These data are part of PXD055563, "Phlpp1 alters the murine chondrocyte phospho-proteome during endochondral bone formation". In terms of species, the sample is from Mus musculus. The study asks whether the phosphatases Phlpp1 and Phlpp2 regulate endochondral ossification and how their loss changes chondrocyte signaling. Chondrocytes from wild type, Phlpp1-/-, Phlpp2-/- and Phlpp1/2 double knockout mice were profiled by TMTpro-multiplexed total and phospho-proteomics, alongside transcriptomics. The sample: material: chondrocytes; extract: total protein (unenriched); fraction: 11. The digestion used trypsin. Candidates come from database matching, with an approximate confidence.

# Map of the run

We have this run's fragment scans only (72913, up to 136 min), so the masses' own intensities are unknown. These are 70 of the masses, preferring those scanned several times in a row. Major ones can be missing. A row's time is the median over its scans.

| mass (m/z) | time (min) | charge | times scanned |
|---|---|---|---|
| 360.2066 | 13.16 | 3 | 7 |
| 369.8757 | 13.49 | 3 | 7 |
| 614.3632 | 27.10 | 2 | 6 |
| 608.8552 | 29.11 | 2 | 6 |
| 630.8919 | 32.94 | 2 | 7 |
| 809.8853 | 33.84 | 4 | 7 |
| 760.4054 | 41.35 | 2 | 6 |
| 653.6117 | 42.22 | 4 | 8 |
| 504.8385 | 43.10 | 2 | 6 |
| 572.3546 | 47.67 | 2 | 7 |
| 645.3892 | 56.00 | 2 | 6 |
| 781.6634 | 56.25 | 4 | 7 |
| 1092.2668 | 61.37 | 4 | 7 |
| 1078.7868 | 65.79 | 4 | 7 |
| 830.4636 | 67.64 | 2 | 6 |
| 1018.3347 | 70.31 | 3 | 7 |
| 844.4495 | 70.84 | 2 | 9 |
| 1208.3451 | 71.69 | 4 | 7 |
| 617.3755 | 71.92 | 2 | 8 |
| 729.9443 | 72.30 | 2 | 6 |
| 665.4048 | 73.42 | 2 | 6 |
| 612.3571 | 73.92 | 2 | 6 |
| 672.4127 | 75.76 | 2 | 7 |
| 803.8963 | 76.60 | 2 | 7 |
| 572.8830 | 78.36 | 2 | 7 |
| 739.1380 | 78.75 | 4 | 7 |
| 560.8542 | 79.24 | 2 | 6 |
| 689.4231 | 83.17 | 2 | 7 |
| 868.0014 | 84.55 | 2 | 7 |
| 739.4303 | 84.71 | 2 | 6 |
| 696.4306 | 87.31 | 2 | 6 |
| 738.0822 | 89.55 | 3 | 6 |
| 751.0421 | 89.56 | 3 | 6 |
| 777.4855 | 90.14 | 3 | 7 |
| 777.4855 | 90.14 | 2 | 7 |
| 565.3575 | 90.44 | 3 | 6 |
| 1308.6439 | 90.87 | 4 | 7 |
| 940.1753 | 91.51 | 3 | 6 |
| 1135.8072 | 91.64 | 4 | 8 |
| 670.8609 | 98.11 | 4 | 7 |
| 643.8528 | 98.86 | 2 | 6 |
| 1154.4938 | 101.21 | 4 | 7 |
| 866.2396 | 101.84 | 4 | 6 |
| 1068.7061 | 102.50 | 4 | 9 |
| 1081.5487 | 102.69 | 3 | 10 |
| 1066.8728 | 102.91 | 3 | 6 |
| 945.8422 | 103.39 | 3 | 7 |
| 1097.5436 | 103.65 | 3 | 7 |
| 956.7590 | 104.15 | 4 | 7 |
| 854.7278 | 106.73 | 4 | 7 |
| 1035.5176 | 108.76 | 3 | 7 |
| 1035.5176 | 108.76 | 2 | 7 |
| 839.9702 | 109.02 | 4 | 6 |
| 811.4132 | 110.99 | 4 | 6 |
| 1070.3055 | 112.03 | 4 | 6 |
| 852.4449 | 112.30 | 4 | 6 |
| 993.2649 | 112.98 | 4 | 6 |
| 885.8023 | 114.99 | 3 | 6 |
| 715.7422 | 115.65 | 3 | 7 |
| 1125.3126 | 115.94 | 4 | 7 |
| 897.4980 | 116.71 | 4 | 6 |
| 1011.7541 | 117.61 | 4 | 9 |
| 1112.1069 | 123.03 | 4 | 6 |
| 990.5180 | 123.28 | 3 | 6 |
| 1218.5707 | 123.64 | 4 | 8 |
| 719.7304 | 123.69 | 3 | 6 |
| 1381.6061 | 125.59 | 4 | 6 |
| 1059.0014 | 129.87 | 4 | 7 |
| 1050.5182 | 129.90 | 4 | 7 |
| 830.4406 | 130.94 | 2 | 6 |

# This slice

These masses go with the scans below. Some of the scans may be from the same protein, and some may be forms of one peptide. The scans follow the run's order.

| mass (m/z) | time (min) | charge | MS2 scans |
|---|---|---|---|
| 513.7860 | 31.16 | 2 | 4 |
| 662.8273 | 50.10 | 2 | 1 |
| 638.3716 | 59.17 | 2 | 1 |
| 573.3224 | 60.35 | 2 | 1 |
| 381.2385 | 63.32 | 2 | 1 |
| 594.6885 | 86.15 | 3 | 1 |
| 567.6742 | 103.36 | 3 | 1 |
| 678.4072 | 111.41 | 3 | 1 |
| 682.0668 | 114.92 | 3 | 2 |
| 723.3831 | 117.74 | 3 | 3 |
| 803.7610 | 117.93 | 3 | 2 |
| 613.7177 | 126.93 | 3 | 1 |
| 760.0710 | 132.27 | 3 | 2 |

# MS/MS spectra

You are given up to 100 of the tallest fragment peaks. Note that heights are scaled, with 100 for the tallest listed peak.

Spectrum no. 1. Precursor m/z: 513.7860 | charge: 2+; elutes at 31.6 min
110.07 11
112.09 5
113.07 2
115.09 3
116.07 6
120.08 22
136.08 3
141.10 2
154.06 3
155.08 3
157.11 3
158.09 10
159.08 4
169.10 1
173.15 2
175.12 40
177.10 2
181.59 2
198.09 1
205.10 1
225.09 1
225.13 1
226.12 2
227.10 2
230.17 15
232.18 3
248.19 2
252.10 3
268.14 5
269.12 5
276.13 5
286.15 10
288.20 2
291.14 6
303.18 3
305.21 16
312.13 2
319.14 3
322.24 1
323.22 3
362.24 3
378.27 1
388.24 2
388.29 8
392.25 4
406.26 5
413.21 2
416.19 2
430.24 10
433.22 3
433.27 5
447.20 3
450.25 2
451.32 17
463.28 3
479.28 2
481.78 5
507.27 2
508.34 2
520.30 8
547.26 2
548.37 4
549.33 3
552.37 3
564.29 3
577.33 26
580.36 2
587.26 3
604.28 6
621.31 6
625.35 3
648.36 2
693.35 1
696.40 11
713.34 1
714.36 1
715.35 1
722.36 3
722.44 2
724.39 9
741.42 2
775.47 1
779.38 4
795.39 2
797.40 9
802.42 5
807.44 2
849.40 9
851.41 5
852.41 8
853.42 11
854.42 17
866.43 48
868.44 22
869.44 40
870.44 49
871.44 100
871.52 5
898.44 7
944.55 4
Labelled peaks:
112.09  imm. R-NH3
120.08  imm. F
157.11  y1-H2O
158.09  y1-NH3
175.12  y1
286.15  y2-NH3
303.18  y2
305.21  whole tag
319.14  int. GGGF
378.27  a1
406.26  b1
433.22  y3-NH3
450.25  y3
463.28  b2
507.27  y4
520.30  b3
547.26  y5-NH3
549.33  a4
564.29  y5
577.33  b4
604.28  y6-NH3
621.31  y6
696.40  a5
724.39  b5
Proposed peptide: [TMTpro]-TGGGFQR (confidence 0.99)
Source protein: MKIAA0225 protein (Nup205, Q6ZQG1)

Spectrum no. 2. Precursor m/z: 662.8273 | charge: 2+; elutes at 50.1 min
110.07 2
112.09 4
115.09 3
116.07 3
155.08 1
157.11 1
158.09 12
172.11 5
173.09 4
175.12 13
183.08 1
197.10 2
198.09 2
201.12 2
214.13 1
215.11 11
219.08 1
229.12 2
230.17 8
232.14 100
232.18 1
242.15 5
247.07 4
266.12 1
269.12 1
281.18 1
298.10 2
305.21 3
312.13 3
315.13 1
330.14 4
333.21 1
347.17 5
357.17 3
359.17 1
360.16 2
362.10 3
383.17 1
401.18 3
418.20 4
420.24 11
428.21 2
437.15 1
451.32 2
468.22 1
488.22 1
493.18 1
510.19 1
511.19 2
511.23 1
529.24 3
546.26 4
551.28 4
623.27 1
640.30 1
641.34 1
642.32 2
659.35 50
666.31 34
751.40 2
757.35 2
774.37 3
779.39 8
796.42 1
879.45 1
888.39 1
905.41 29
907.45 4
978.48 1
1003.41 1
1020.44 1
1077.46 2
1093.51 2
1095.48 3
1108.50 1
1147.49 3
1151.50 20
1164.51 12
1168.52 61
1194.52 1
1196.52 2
Labelled peaks:
112.09  imm. R-NH3
157.11  y1-H2O
158.09  y1-NH3
175.12  y1
201.12  int. DL-CO
214.13  y2-H2O
215.11  y2-NH3
219.08  int. MD-CO
229.12  int. DL
232.14  y2
242.15  int. LQ
247.07  int. MD
305.21  whole tag
315.13  int. QAD
330.14  y3-NH3
347.17  y3
357.17  int. DLQ
360.16  int. MDL
401.18  y4-NH3
418.20  y4
420.24  b1
428.21  int. DLQA
488.22  int. MDLQ
529.24  y5-NH3
546.26  y5
551.28  b2
641.34  y6-H2O
642.32  y6-NH3
659.35  y6
666.31  b3
751.40  a4
757.35  y7-NH3
774.37  y7
779.39  b4
879.45  a5
888.39  y8-NH3
905.41  y8
907.45  b5
978.48  b6
1093.51  b7
Proposed peptide: [TMTpro]-DMDLQADGR (confidence 0.99)
Source protein: Thrombomodulin (Thbd, P15306)

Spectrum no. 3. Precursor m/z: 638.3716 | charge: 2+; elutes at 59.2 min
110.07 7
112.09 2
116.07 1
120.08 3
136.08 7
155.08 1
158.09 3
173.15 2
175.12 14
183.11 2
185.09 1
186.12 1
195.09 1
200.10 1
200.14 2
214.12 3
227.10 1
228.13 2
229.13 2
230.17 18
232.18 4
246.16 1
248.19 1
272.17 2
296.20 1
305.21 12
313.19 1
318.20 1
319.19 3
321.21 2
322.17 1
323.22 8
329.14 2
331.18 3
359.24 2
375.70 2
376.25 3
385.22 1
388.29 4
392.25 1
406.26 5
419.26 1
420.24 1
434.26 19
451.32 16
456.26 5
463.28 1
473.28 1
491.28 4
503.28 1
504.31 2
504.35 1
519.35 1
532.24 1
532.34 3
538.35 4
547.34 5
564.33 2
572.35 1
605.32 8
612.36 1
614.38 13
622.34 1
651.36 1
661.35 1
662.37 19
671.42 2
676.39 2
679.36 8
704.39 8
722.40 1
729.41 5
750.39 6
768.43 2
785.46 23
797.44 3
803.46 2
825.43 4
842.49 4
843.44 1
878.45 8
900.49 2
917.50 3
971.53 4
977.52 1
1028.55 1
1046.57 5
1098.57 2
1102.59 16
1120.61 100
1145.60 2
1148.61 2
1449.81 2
Labelled peaks:
112.09  imm. R-NH3
158.09  y1-NH3
175.12  y1
229.13  y2-NH3
246.16  y2
305.21  whole tag
359.24  y3
376.25  b1
456.26  y4-NH3
463.28  a2
473.28  y4
491.28  b2
572.35  y5
605.32  b3
671.42  y6
676.39  a4
704.39  b4
768.43  y7-NH3
785.46  y7
803.46  b5
900.49  y8
917.50  b6
Proposed peptide: [TMTpro]-ADNVVNIAR (confidence 0.99)
Source protein: MKIAA0225 protein (Nup205, Q6ZQG1)

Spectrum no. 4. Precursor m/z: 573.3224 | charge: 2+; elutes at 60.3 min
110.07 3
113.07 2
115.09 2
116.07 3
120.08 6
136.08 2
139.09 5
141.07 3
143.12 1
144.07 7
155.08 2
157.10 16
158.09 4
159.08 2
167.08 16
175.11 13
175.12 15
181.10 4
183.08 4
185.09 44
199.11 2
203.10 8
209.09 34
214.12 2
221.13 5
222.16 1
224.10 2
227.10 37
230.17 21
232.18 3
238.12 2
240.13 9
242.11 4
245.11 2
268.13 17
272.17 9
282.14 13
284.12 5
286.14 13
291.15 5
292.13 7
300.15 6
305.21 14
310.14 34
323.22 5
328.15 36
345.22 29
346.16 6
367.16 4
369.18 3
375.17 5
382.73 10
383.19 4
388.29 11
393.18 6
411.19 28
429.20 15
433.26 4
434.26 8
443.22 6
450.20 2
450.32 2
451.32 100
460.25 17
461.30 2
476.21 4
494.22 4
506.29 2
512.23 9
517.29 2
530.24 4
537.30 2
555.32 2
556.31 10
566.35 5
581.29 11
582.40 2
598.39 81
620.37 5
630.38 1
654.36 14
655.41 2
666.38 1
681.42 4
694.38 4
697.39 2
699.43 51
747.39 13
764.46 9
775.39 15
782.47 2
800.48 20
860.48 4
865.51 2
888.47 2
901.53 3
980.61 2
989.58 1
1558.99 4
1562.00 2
Labelled peaks:
116.07  a1
120.08  imm. F
144.07  b1
227.10  b2-H2O
245.11  b2
305.21  whole tag
328.15  b3-H2O
346.16  b3
429.20  b4-H2O
451.32  y1
530.24  b5-H2O
598.39  y2
681.42  y3-H2O
699.43  y3
782.47  y4-H2O
800.48  y4
901.53  y5
Proposed peptide: [Acetyl]-TTTTTFK[TMTpro] (confidence 0.99)
Source protein: Jupiter microtubule associated homolog 1 (Jpt1, P97825)

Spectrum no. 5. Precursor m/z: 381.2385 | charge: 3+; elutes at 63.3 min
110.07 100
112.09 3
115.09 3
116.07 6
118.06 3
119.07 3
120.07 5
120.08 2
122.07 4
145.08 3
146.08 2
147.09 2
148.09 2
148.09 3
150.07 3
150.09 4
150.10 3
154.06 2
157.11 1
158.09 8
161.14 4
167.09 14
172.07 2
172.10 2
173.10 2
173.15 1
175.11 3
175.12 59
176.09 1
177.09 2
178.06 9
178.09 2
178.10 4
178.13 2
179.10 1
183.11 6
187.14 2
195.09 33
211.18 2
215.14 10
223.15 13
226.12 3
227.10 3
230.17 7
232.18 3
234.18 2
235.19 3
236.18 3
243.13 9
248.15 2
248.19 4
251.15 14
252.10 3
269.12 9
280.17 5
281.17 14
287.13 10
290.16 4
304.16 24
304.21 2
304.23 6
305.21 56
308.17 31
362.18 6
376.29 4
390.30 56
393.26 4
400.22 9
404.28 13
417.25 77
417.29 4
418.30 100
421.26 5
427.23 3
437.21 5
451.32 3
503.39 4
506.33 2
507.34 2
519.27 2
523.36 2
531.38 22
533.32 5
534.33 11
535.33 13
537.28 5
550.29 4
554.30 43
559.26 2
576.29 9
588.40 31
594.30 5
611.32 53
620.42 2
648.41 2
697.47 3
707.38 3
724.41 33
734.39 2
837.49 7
Labelled peaks:
110.07  imm. H
112.09  imm. R-NH3
157.11  y1-H2O
158.09  y1-NH3
167.09  int. GH-CO
175.12  y1
195.09  int. GH
215.14  int. LE-CO
223.15  int. HL-CO
243.13  int. LE
251.15  int. HL
287.13  y2-NH3
304.16  y2
305.21  whole tag
308.17  int. IGH
390.30  a1
400.22  y3-NH3
417.25  y3
418.30  b1
421.26  int. IGHL
437.21  int. GHLE
503.39  a2
531.38  b2
537.28  y4-NH3
554.30  y4
588.40  b3
594.30  y5-NH3
611.32  y5
707.38  y6-NH3
724.41  y6
Proposed peptide: [TMTpro]-LIGHLER (confidence 0.95)
Source protein: MKIAA0225 protein (Nup205, Q6ZQG1) (or a close relative)

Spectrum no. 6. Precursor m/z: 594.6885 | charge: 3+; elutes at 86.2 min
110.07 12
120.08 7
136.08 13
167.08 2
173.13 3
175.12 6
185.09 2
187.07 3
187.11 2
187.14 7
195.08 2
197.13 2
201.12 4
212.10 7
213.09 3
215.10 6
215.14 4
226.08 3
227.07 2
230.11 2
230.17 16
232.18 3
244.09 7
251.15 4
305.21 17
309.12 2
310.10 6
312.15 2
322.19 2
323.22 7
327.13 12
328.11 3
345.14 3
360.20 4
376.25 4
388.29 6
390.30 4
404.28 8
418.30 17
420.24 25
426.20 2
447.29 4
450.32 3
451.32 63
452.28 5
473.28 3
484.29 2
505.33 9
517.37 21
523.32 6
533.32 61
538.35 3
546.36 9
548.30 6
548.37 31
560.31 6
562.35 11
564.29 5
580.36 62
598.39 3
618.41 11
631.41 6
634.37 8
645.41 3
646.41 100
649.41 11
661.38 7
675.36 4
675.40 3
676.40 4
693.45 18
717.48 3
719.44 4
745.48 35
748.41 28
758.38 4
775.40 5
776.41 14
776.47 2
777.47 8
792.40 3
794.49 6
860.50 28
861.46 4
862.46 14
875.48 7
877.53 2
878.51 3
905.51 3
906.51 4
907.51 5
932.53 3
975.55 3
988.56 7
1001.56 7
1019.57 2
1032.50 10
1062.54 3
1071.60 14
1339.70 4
Labelled peaks:
187.11  int. VD-CO
187.14  int. TI-CO
197.13  int. TI-H2O
212.10  int. QT-H2O
215.10  int. VD
215.14  int. TI
230.11  int. QT
244.09  int. DQ
305.21  whole tag
327.13  int. DQT-H2O
345.14  int. DQT
420.24  b1
451.32  y1
505.33  a2
533.32  b2
560.31  y7-NH3(2+)
562.35  y2-H2O
580.36  y2
618.41  a3
646.41  b3
693.45  y3
717.48  a4
745.48  b4
777.47  y4-NH3
794.49  y4
860.50  b5
988.56  b6
1019.57  y6-H2O
1071.60  b7-H2O
Proposed peptide: [TMTpro]-DLIVDQTIEK[TMTpro] (confidence 0.85); alternatively [TMTpro]-DLLVDQTIEK[TMTpro] (confidence 0.15)
Source protein: Protein numb homolog (Numb, Q9QZS3) (or a close relative)
Likely co-fragmented peptide: [TMTpro]-LVMAGEVTNSLGQR/3 at m/z 593.66, with y1 175.12, y3 360.20, y4 473.28, b2 517.37, b4 719.44, y7 775.40, b5 776.47, b6 905.51

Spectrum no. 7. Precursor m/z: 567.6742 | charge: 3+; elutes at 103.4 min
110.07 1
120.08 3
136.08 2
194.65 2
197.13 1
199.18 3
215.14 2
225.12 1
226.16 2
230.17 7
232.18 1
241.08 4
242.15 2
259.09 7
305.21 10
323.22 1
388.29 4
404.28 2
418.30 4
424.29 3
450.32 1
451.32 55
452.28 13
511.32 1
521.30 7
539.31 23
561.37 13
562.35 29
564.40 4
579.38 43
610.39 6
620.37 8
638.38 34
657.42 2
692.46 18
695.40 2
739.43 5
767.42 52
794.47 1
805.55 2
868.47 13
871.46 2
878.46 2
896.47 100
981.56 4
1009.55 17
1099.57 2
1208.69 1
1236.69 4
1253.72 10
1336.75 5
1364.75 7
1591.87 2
Labelled peaks:
120.08  imm. F
226.16  y1(2+)
241.08  int. EE-H2O
242.15  int. IQ
259.09  int. EE
305.21  whole tag
424.29  a1
451.32  y1
452.28  b1
511.32  a2
521.30  b2-H2O
539.31  b2
561.37  y2-H2O
562.35  y2-NH3
579.38  y2
610.39  a3
620.37  b3-H2O
638.38  b3
692.46  y3
739.43  a4
767.42  b4
805.55  y4
868.47  a5
878.46  b5-H2O
896.47  b5
981.56  a6
1009.55  b6
Proposed peptide: [TMTpro]-FSVEEIIQK[TMTpro] (confidence 0.99)
Source protein: Latexin (Lxn, P70202)

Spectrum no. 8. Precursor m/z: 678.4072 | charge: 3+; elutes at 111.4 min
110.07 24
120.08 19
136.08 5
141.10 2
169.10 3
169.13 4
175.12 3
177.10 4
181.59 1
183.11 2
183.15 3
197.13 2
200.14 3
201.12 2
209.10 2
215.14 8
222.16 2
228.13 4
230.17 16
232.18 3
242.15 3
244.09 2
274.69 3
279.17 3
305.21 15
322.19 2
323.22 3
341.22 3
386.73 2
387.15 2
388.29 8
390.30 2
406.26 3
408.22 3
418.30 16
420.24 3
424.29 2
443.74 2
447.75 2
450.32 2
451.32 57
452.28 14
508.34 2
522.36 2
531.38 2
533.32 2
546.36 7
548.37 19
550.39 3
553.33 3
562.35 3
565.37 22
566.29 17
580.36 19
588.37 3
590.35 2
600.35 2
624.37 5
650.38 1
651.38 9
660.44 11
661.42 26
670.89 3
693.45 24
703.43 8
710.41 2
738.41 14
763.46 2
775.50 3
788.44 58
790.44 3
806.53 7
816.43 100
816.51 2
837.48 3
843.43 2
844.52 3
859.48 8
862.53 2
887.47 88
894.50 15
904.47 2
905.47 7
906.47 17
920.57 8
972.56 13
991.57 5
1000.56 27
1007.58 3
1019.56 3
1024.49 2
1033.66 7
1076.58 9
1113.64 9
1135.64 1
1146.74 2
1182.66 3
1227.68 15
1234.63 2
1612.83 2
Labelled peaks:
110.07  imm. H
200.14  int. LN-CO
209.10  int. HA
228.13  int. LN
305.21  whole tag
322.19  int. LHA
341.22  int. ILN
406.26  b1
451.32  y1
452.28  y9(3+)
562.35  y2-H2O
565.37  y7-NH3(2+)
566.29  b2
580.36  y2
651.38  a3
670.89  b9(2+)
693.45  y3
788.44  a4
806.53  y4
816.43  b4
859.48  a5
887.47  b5
920.57  y5
972.56  a6
1000.56  b6
1033.66  y6
1113.64  b7
1146.74  y7
1227.68  b8
Proposed peptide: [TMTpro]-TC[Carbamidomethyl]LHAILNILEK[TMTpro] (confidence 0.99)
Source protein: MKIAA0225 protein (Nup205, Q6ZQG1)

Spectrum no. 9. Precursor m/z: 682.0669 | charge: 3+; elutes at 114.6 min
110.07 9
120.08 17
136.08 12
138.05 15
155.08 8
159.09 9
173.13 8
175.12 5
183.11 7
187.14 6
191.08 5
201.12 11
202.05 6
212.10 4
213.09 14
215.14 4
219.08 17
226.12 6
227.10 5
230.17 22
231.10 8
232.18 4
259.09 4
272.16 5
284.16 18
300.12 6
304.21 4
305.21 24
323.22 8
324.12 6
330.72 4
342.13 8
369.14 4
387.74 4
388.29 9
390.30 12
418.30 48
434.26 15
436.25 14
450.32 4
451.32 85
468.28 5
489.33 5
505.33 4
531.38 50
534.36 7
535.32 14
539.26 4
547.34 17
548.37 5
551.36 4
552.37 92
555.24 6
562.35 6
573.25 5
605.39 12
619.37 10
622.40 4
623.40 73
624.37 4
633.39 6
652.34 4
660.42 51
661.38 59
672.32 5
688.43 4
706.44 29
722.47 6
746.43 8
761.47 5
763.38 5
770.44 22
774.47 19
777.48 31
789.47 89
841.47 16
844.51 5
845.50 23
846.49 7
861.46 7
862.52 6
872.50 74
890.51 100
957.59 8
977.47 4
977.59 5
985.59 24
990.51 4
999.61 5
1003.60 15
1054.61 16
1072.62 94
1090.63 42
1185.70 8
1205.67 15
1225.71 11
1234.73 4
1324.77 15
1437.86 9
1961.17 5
Labelled peaks:
173.13  int. IS-CO
183.11  int. IS-H2O
187.14  int. TI-CO
191.08  int. AM[Oxidation]-CO
201.12  int. IS
213.09  int. ET-H2O
215.14  int. TI
219.08  int. AM[Oxidation]
231.10  int. ET
259.09  int. EE
272.16  int. SIA
305.21  whole tag
390.30  a1
418.30  b1
451.32  y1
531.38  b2
534.36  y2-H2O
552.37  y2
605.39  y3-H2O
623.40  y3
660.42  b3
706.44  y4-CH4SO
761.47  a4
770.44  y4
777.48  y5-CH4SO
789.47  b4
841.47  y5
862.52  a5
872.50  b5-H2O
890.51  b5
977.59  y7-CH4SO
985.59  b6-H2O
1003.60  b6
1072.62  b7-H2O
1090.63  b7
1185.70  b8-H2O
Proposed peptide: [TMTpro]-LIEETISIAM[Oxidation]ATK[TMTpro] (confidence 0.99)
Source protein: Golgi SNAP receptor complex member 1 (Gosr1, O88630)

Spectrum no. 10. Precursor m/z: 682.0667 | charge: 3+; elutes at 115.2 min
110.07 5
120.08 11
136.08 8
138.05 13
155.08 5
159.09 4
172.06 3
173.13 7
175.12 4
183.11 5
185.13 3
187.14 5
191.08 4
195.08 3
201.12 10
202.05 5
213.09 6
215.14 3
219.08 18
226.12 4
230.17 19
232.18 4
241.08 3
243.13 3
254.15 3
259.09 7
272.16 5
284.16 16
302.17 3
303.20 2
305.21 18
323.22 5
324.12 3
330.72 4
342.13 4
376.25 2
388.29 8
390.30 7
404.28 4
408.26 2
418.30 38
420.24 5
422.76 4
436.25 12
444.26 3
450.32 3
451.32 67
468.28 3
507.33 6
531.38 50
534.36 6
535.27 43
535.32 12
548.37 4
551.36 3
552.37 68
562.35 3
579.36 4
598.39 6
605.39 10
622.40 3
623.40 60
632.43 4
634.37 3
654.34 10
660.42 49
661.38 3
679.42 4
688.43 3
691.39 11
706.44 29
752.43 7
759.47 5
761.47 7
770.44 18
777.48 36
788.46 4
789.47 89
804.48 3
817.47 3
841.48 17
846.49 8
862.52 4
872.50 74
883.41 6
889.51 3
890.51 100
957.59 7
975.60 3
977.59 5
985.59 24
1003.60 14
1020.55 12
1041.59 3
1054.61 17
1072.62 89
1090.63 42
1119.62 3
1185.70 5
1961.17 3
Same precursor as scan 9. The peaks in common include that scan's b5, b6, b7, y1, y2, y3, y4 and y5.
Labelled peaks:
173.13  int. IS-CO
183.11  int. IS-H2O
185.13  int. IA
187.14  int. TI-CO
191.08  int. AM[Oxidation]-CO
201.12  int. IS
215.14  int. TI
219.08  int. AM[Oxidation]
241.08  int. EE-H2O
243.13  int. IE
254.15  int. SIA-H2O
259.09  int. EE
272.16  int. SIA
284.16  int. TIS-H2O
302.17  int. TIS
303.20  y3-H2O(2+)
305.21  whole tag
390.30  a1
418.30  b1
451.32  y1
531.38  b2
534.36  y2-H2O
552.37  y2
605.39  y3-H2O
623.40  y3
632.43  a3
660.42  b3
706.44  y4-CH4SO
752.43  y4-H2O
761.47  a4
770.44  y4
777.48  y5-CH4SO
789.47  b4
841.48  y5
862.52  a5
872.50  b5-H2O
890.51  b5
975.60  a6
977.59  y7-CH4SO
985.59  b6-H2O
1003.60  b6
1041.59  y7
1072.62  b7-H2O
1090.63  b7
1185.70  b8-H2O
Proposed peptide: [TMTpro]-LIEETISIAM[Oxidation]ATK[TMTpro] (confidence 0.99)
Source protein: Golgi SNAP receptor complex member 1 (Gosr1, O88630)

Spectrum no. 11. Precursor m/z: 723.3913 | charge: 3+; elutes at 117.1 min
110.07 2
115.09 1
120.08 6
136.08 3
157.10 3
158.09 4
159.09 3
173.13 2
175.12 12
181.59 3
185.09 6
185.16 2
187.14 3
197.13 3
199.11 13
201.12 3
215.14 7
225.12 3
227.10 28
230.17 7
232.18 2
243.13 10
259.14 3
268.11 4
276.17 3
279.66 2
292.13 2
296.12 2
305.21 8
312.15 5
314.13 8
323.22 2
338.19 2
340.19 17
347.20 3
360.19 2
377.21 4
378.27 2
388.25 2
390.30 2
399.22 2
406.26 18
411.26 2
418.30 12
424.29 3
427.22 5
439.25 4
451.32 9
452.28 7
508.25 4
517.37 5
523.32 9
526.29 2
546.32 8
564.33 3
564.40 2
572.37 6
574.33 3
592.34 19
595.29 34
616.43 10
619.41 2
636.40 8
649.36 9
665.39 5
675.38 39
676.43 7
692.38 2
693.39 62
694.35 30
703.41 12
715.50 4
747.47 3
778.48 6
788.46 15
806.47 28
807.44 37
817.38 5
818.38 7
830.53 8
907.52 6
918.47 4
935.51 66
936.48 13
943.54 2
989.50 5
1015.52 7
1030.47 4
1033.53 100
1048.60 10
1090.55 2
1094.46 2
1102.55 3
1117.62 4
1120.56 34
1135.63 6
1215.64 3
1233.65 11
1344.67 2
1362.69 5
Labelled peaks:
157.10  int. SP-CO
158.09  y1-NH3
159.09  imm. W
173.13  int. LS-CO
175.12  y1
185.09  int. SP
187.14  int. TL-CO
197.13  int. TL-H2O
199.11  int. PE-CO
201.12  int. LS
215.14  int. TL
225.12  int. LE-H2O
227.10  int. PE
243.13  int. LE
259.14  y2-NH3
276.17  y2
296.12  int. SPE-H2O
305.21  whole tag
314.13  int. SPE
340.19  int. PEL
360.19  y3-NH3
377.21  y3
378.27  a1
406.26  b1
427.22  int. ELSP
439.25  int. PELV
508.25  y4
526.29  int. PELVS
574.33  b2-H2O
592.34  b2
595.29  y5
665.39  a3
675.38  b3-H2O
693.39  b3
694.35  y6
778.48  a4
788.46  b4-H2O
806.47  b4
807.44  y7
907.52  a5
918.47  y8-H2O
935.51  b5
936.48  y8
1015.52  y9-H2O
1033.53  y9
1048.60  b6
1102.55  y10-H2O
1117.62  b7-H2O
1120.56  y10
1135.63  b7
1215.64  y11-H2O
1233.65  y11
1344.67  y12-H2O
1362.69  y12
Proposed peptide: [TMTpro]-TWTLELSPELVSMTTR (confidence 0.99)
Source protein: MKIAA0225 protein (Nup205, Q6ZQG1)

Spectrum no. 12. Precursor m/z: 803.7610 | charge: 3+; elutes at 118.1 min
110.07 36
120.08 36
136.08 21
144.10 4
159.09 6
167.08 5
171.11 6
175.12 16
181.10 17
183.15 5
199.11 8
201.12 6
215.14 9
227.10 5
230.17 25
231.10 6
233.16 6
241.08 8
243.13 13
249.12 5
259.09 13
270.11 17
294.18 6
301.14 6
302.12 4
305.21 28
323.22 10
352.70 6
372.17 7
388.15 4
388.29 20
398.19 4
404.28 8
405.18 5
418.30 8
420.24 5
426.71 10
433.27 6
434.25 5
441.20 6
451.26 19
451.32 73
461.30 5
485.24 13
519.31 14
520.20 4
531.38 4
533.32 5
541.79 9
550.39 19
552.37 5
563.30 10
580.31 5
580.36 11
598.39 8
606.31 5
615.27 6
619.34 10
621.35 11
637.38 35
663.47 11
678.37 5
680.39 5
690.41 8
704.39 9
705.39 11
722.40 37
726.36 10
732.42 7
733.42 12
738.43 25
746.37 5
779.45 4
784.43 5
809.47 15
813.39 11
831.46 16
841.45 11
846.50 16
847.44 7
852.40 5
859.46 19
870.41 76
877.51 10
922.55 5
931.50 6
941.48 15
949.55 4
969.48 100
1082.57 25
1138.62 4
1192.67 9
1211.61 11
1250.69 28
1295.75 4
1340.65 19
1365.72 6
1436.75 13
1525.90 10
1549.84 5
Labelled peaks:
120.08  imm. F
136.08  imm. Y
305.21  whole tag
372.17  int. IEE
434.25  b1
451.32  y1
563.30  b2
580.36  y2
637.38  y3
726.36  b3
738.43  y4
809.47  y5
813.39  b4
852.40  b5-H2O
870.41  b5
922.55  y6
941.48  a6
969.48  b6
1082.57  b7
1211.61  b8
1340.65  b9
Proposed peptide: [TMTpro]-EEYSGVIEEFLATGEK[TMTpro] (confidence 0.99)
Source protein: Aminopeptidase B (Rnpep, Q8VCT3)
Likely co-fragmented peptide: [TMTpro]-QSTTHLADGPFAVLVDYIR/3 at m/z 803.10, with y1 175.12, y3 451.26, b3 621.35, b4 722.40, b5 859.46, y7 877.51, y10 1192.67

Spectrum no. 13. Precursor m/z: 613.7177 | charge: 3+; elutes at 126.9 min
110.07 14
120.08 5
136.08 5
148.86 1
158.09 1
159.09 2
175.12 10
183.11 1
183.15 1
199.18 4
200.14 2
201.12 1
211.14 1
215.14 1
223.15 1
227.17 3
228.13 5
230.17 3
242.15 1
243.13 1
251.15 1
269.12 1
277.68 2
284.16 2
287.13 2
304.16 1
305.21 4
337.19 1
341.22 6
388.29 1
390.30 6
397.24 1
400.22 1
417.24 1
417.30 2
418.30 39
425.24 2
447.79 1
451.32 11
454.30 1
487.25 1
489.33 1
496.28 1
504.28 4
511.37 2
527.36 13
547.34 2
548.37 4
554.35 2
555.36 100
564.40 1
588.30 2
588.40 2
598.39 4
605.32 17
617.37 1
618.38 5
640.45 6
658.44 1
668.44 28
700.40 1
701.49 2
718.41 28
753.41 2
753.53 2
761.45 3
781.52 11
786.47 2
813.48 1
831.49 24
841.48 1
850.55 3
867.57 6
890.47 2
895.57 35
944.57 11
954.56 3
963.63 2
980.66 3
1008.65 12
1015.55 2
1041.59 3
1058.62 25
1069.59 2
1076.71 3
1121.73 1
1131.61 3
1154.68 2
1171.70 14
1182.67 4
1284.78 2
Labelled peaks:
110.07  imm. H
158.09  y1-NH3
175.12  y1
183.11  int. SL-H2O
199.18  int. IL-CO
200.14  int. LN-CO
201.12  int. SL
215.14  int. IT
223.15  int. HI-CO
227.17  int. IL
228.13  int. LN
243.13  int. LE
251.15  int. HI
287.13  y2-NH3
304.16  y2
305.21  whole tag
341.22  int. ILN
390.30  a1
400.22  y3-NH3
417.24  y3
418.30  b1
454.30  int. ILNL
487.25  y4-NH3
504.28  y4
527.36  a2
555.36  b2
588.30  y5-NH3
605.32  y5
640.45  a3
668.44  b3
700.40  y6-H2O
718.41  y6
753.53  a4
781.52  b4
813.48  y7-H2O
831.49  y7
867.57  a5
895.57  b5
944.57  y8
980.66  a6
1008.65  b6
1041.59  y9-NH3
1058.62  y9
1121.73  b7
1154.68  y10-NH3
1171.70  y10
1284.78  y11
Proposed peptide: [TMTpro]-IHILNLLITSLER (confidence 0.99)
Source protein: MKIAA0225 protein (Nup205, Q6ZQG1)

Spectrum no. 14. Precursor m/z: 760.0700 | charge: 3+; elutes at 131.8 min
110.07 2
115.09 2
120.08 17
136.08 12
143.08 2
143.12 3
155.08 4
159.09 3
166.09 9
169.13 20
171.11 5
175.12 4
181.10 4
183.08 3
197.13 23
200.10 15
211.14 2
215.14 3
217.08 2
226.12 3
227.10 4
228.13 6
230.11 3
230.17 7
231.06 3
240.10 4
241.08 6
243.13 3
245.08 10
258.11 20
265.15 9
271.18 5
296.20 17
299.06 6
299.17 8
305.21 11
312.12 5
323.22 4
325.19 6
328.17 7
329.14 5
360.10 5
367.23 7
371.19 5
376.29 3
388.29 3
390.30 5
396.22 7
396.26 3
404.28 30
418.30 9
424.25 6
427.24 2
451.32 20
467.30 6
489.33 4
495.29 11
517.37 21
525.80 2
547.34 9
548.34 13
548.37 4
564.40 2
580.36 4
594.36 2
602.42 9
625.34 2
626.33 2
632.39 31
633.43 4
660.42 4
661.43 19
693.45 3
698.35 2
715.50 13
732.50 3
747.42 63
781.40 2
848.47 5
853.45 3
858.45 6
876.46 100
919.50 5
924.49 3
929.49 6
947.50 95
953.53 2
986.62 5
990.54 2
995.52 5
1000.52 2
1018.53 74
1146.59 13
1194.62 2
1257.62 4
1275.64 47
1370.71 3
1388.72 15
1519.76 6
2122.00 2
Labelled peaks:
115.09  int. AA-CO
120.08  imm. F
143.08  int. AA
143.12  int. VA-CO
166.09  y1
169.13  int. PV-CO
171.11  int. VA
197.13  int. PV
200.10  int. AQ
215.14  int. EL-CO
217.08  int. DE-CO
228.13  int. VAG
230.11  int. QE-CO
231.06  int. DD
240.10  int. QE-H2O
243.13  int. EL
245.08  int. DE
258.11  int. QE
265.15  y2
296.20  int. PVV
299.17  int. VAGA
305.21  whole tag
328.17  int. MPV
329.14  int. AQE
360.10  int. DDE
367.23  int. PVVA
371.19  int. QEL
376.29  a1
404.28  b1
424.25  int. PVVAG
427.24  int. MPVV
495.29  int. PVVAGA
517.37  b2
632.39  b3
747.42  b4
848.47  a5
858.45  b5-H2O
876.46  b5
919.50  a6
929.49  b6-H2O
947.50  b6
990.54  a7
1000.52  b7-H2O
1018.53  b7
1146.59  b8
1257.62  b9-H2O
1275.64  b9
1370.71  b10-H2O
1388.72  b10
1519.76  b11
Proposed peptide: [TMTpro]-VLDDEAAQELMPVVAGAVF (confidence 0.99)
Source protein: MKIAA0225 protein (Nup205, Q6ZQG1)

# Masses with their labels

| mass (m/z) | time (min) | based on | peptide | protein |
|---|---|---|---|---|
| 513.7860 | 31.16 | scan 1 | [TMTpro]-TGGGFQR | Nup205 |
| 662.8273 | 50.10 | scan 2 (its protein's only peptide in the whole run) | [TMTpro]-DMDLQADGR | Thbd (rests on one peptide) |
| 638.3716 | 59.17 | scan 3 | [TMTpro]-ADNVVNIAR | Nup205 |
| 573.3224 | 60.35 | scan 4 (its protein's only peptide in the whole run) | [Acetyl]-TTTTTFK[TMTpro] | Jpt1 (rests on one peptide) |
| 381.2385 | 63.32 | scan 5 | [TMTpro]-LIGHLER | Nup205 (or a close relative) |
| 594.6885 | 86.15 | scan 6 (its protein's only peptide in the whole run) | [TMTpro]-DLIVDQTIEK[TMTpro] | Numb (or a close relative) (rests on one peptide) |
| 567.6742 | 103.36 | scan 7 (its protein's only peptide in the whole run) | [TMTpro]-FSVEEIIQK[TMTpro] | Lxn (rests on one peptide) |
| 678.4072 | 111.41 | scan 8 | [TMTpro]-TC[Carbamidomethyl]LHAILNILEK[TMTpro] | Nup205 |
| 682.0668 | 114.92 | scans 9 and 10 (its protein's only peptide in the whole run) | [TMTpro]-LIEETISIAM[Oxidation]ATK[TMTpro] | Gosr1 (rests on one peptide) |
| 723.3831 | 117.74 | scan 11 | [TMTpro]-TWTLELSPELVSMTTR | Nup205 |
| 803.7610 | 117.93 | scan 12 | [TMTpro]-EEYSGVIEEFLATGEK[TMTpro] | Rnpep |
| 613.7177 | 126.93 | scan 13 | [TMTpro]-IHILNLLITSLER | Nup205 |
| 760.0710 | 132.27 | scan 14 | [TMTpro]-VLDDEAAQELMPVVAGAVF | Nup205 |

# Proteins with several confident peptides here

- Scans 1, 3, 5, 8, 11, 13 and 14: 7 peptides of MKIAA0225 protein (Nup205, Q6ZQG1). These scans cover residues 216-231, 308-314, 952-960, 1044-1056, 1090-1101, 1381-1399 and 1469-1475 of its 2067 residues. 1 of the peptides could also come from a close relative.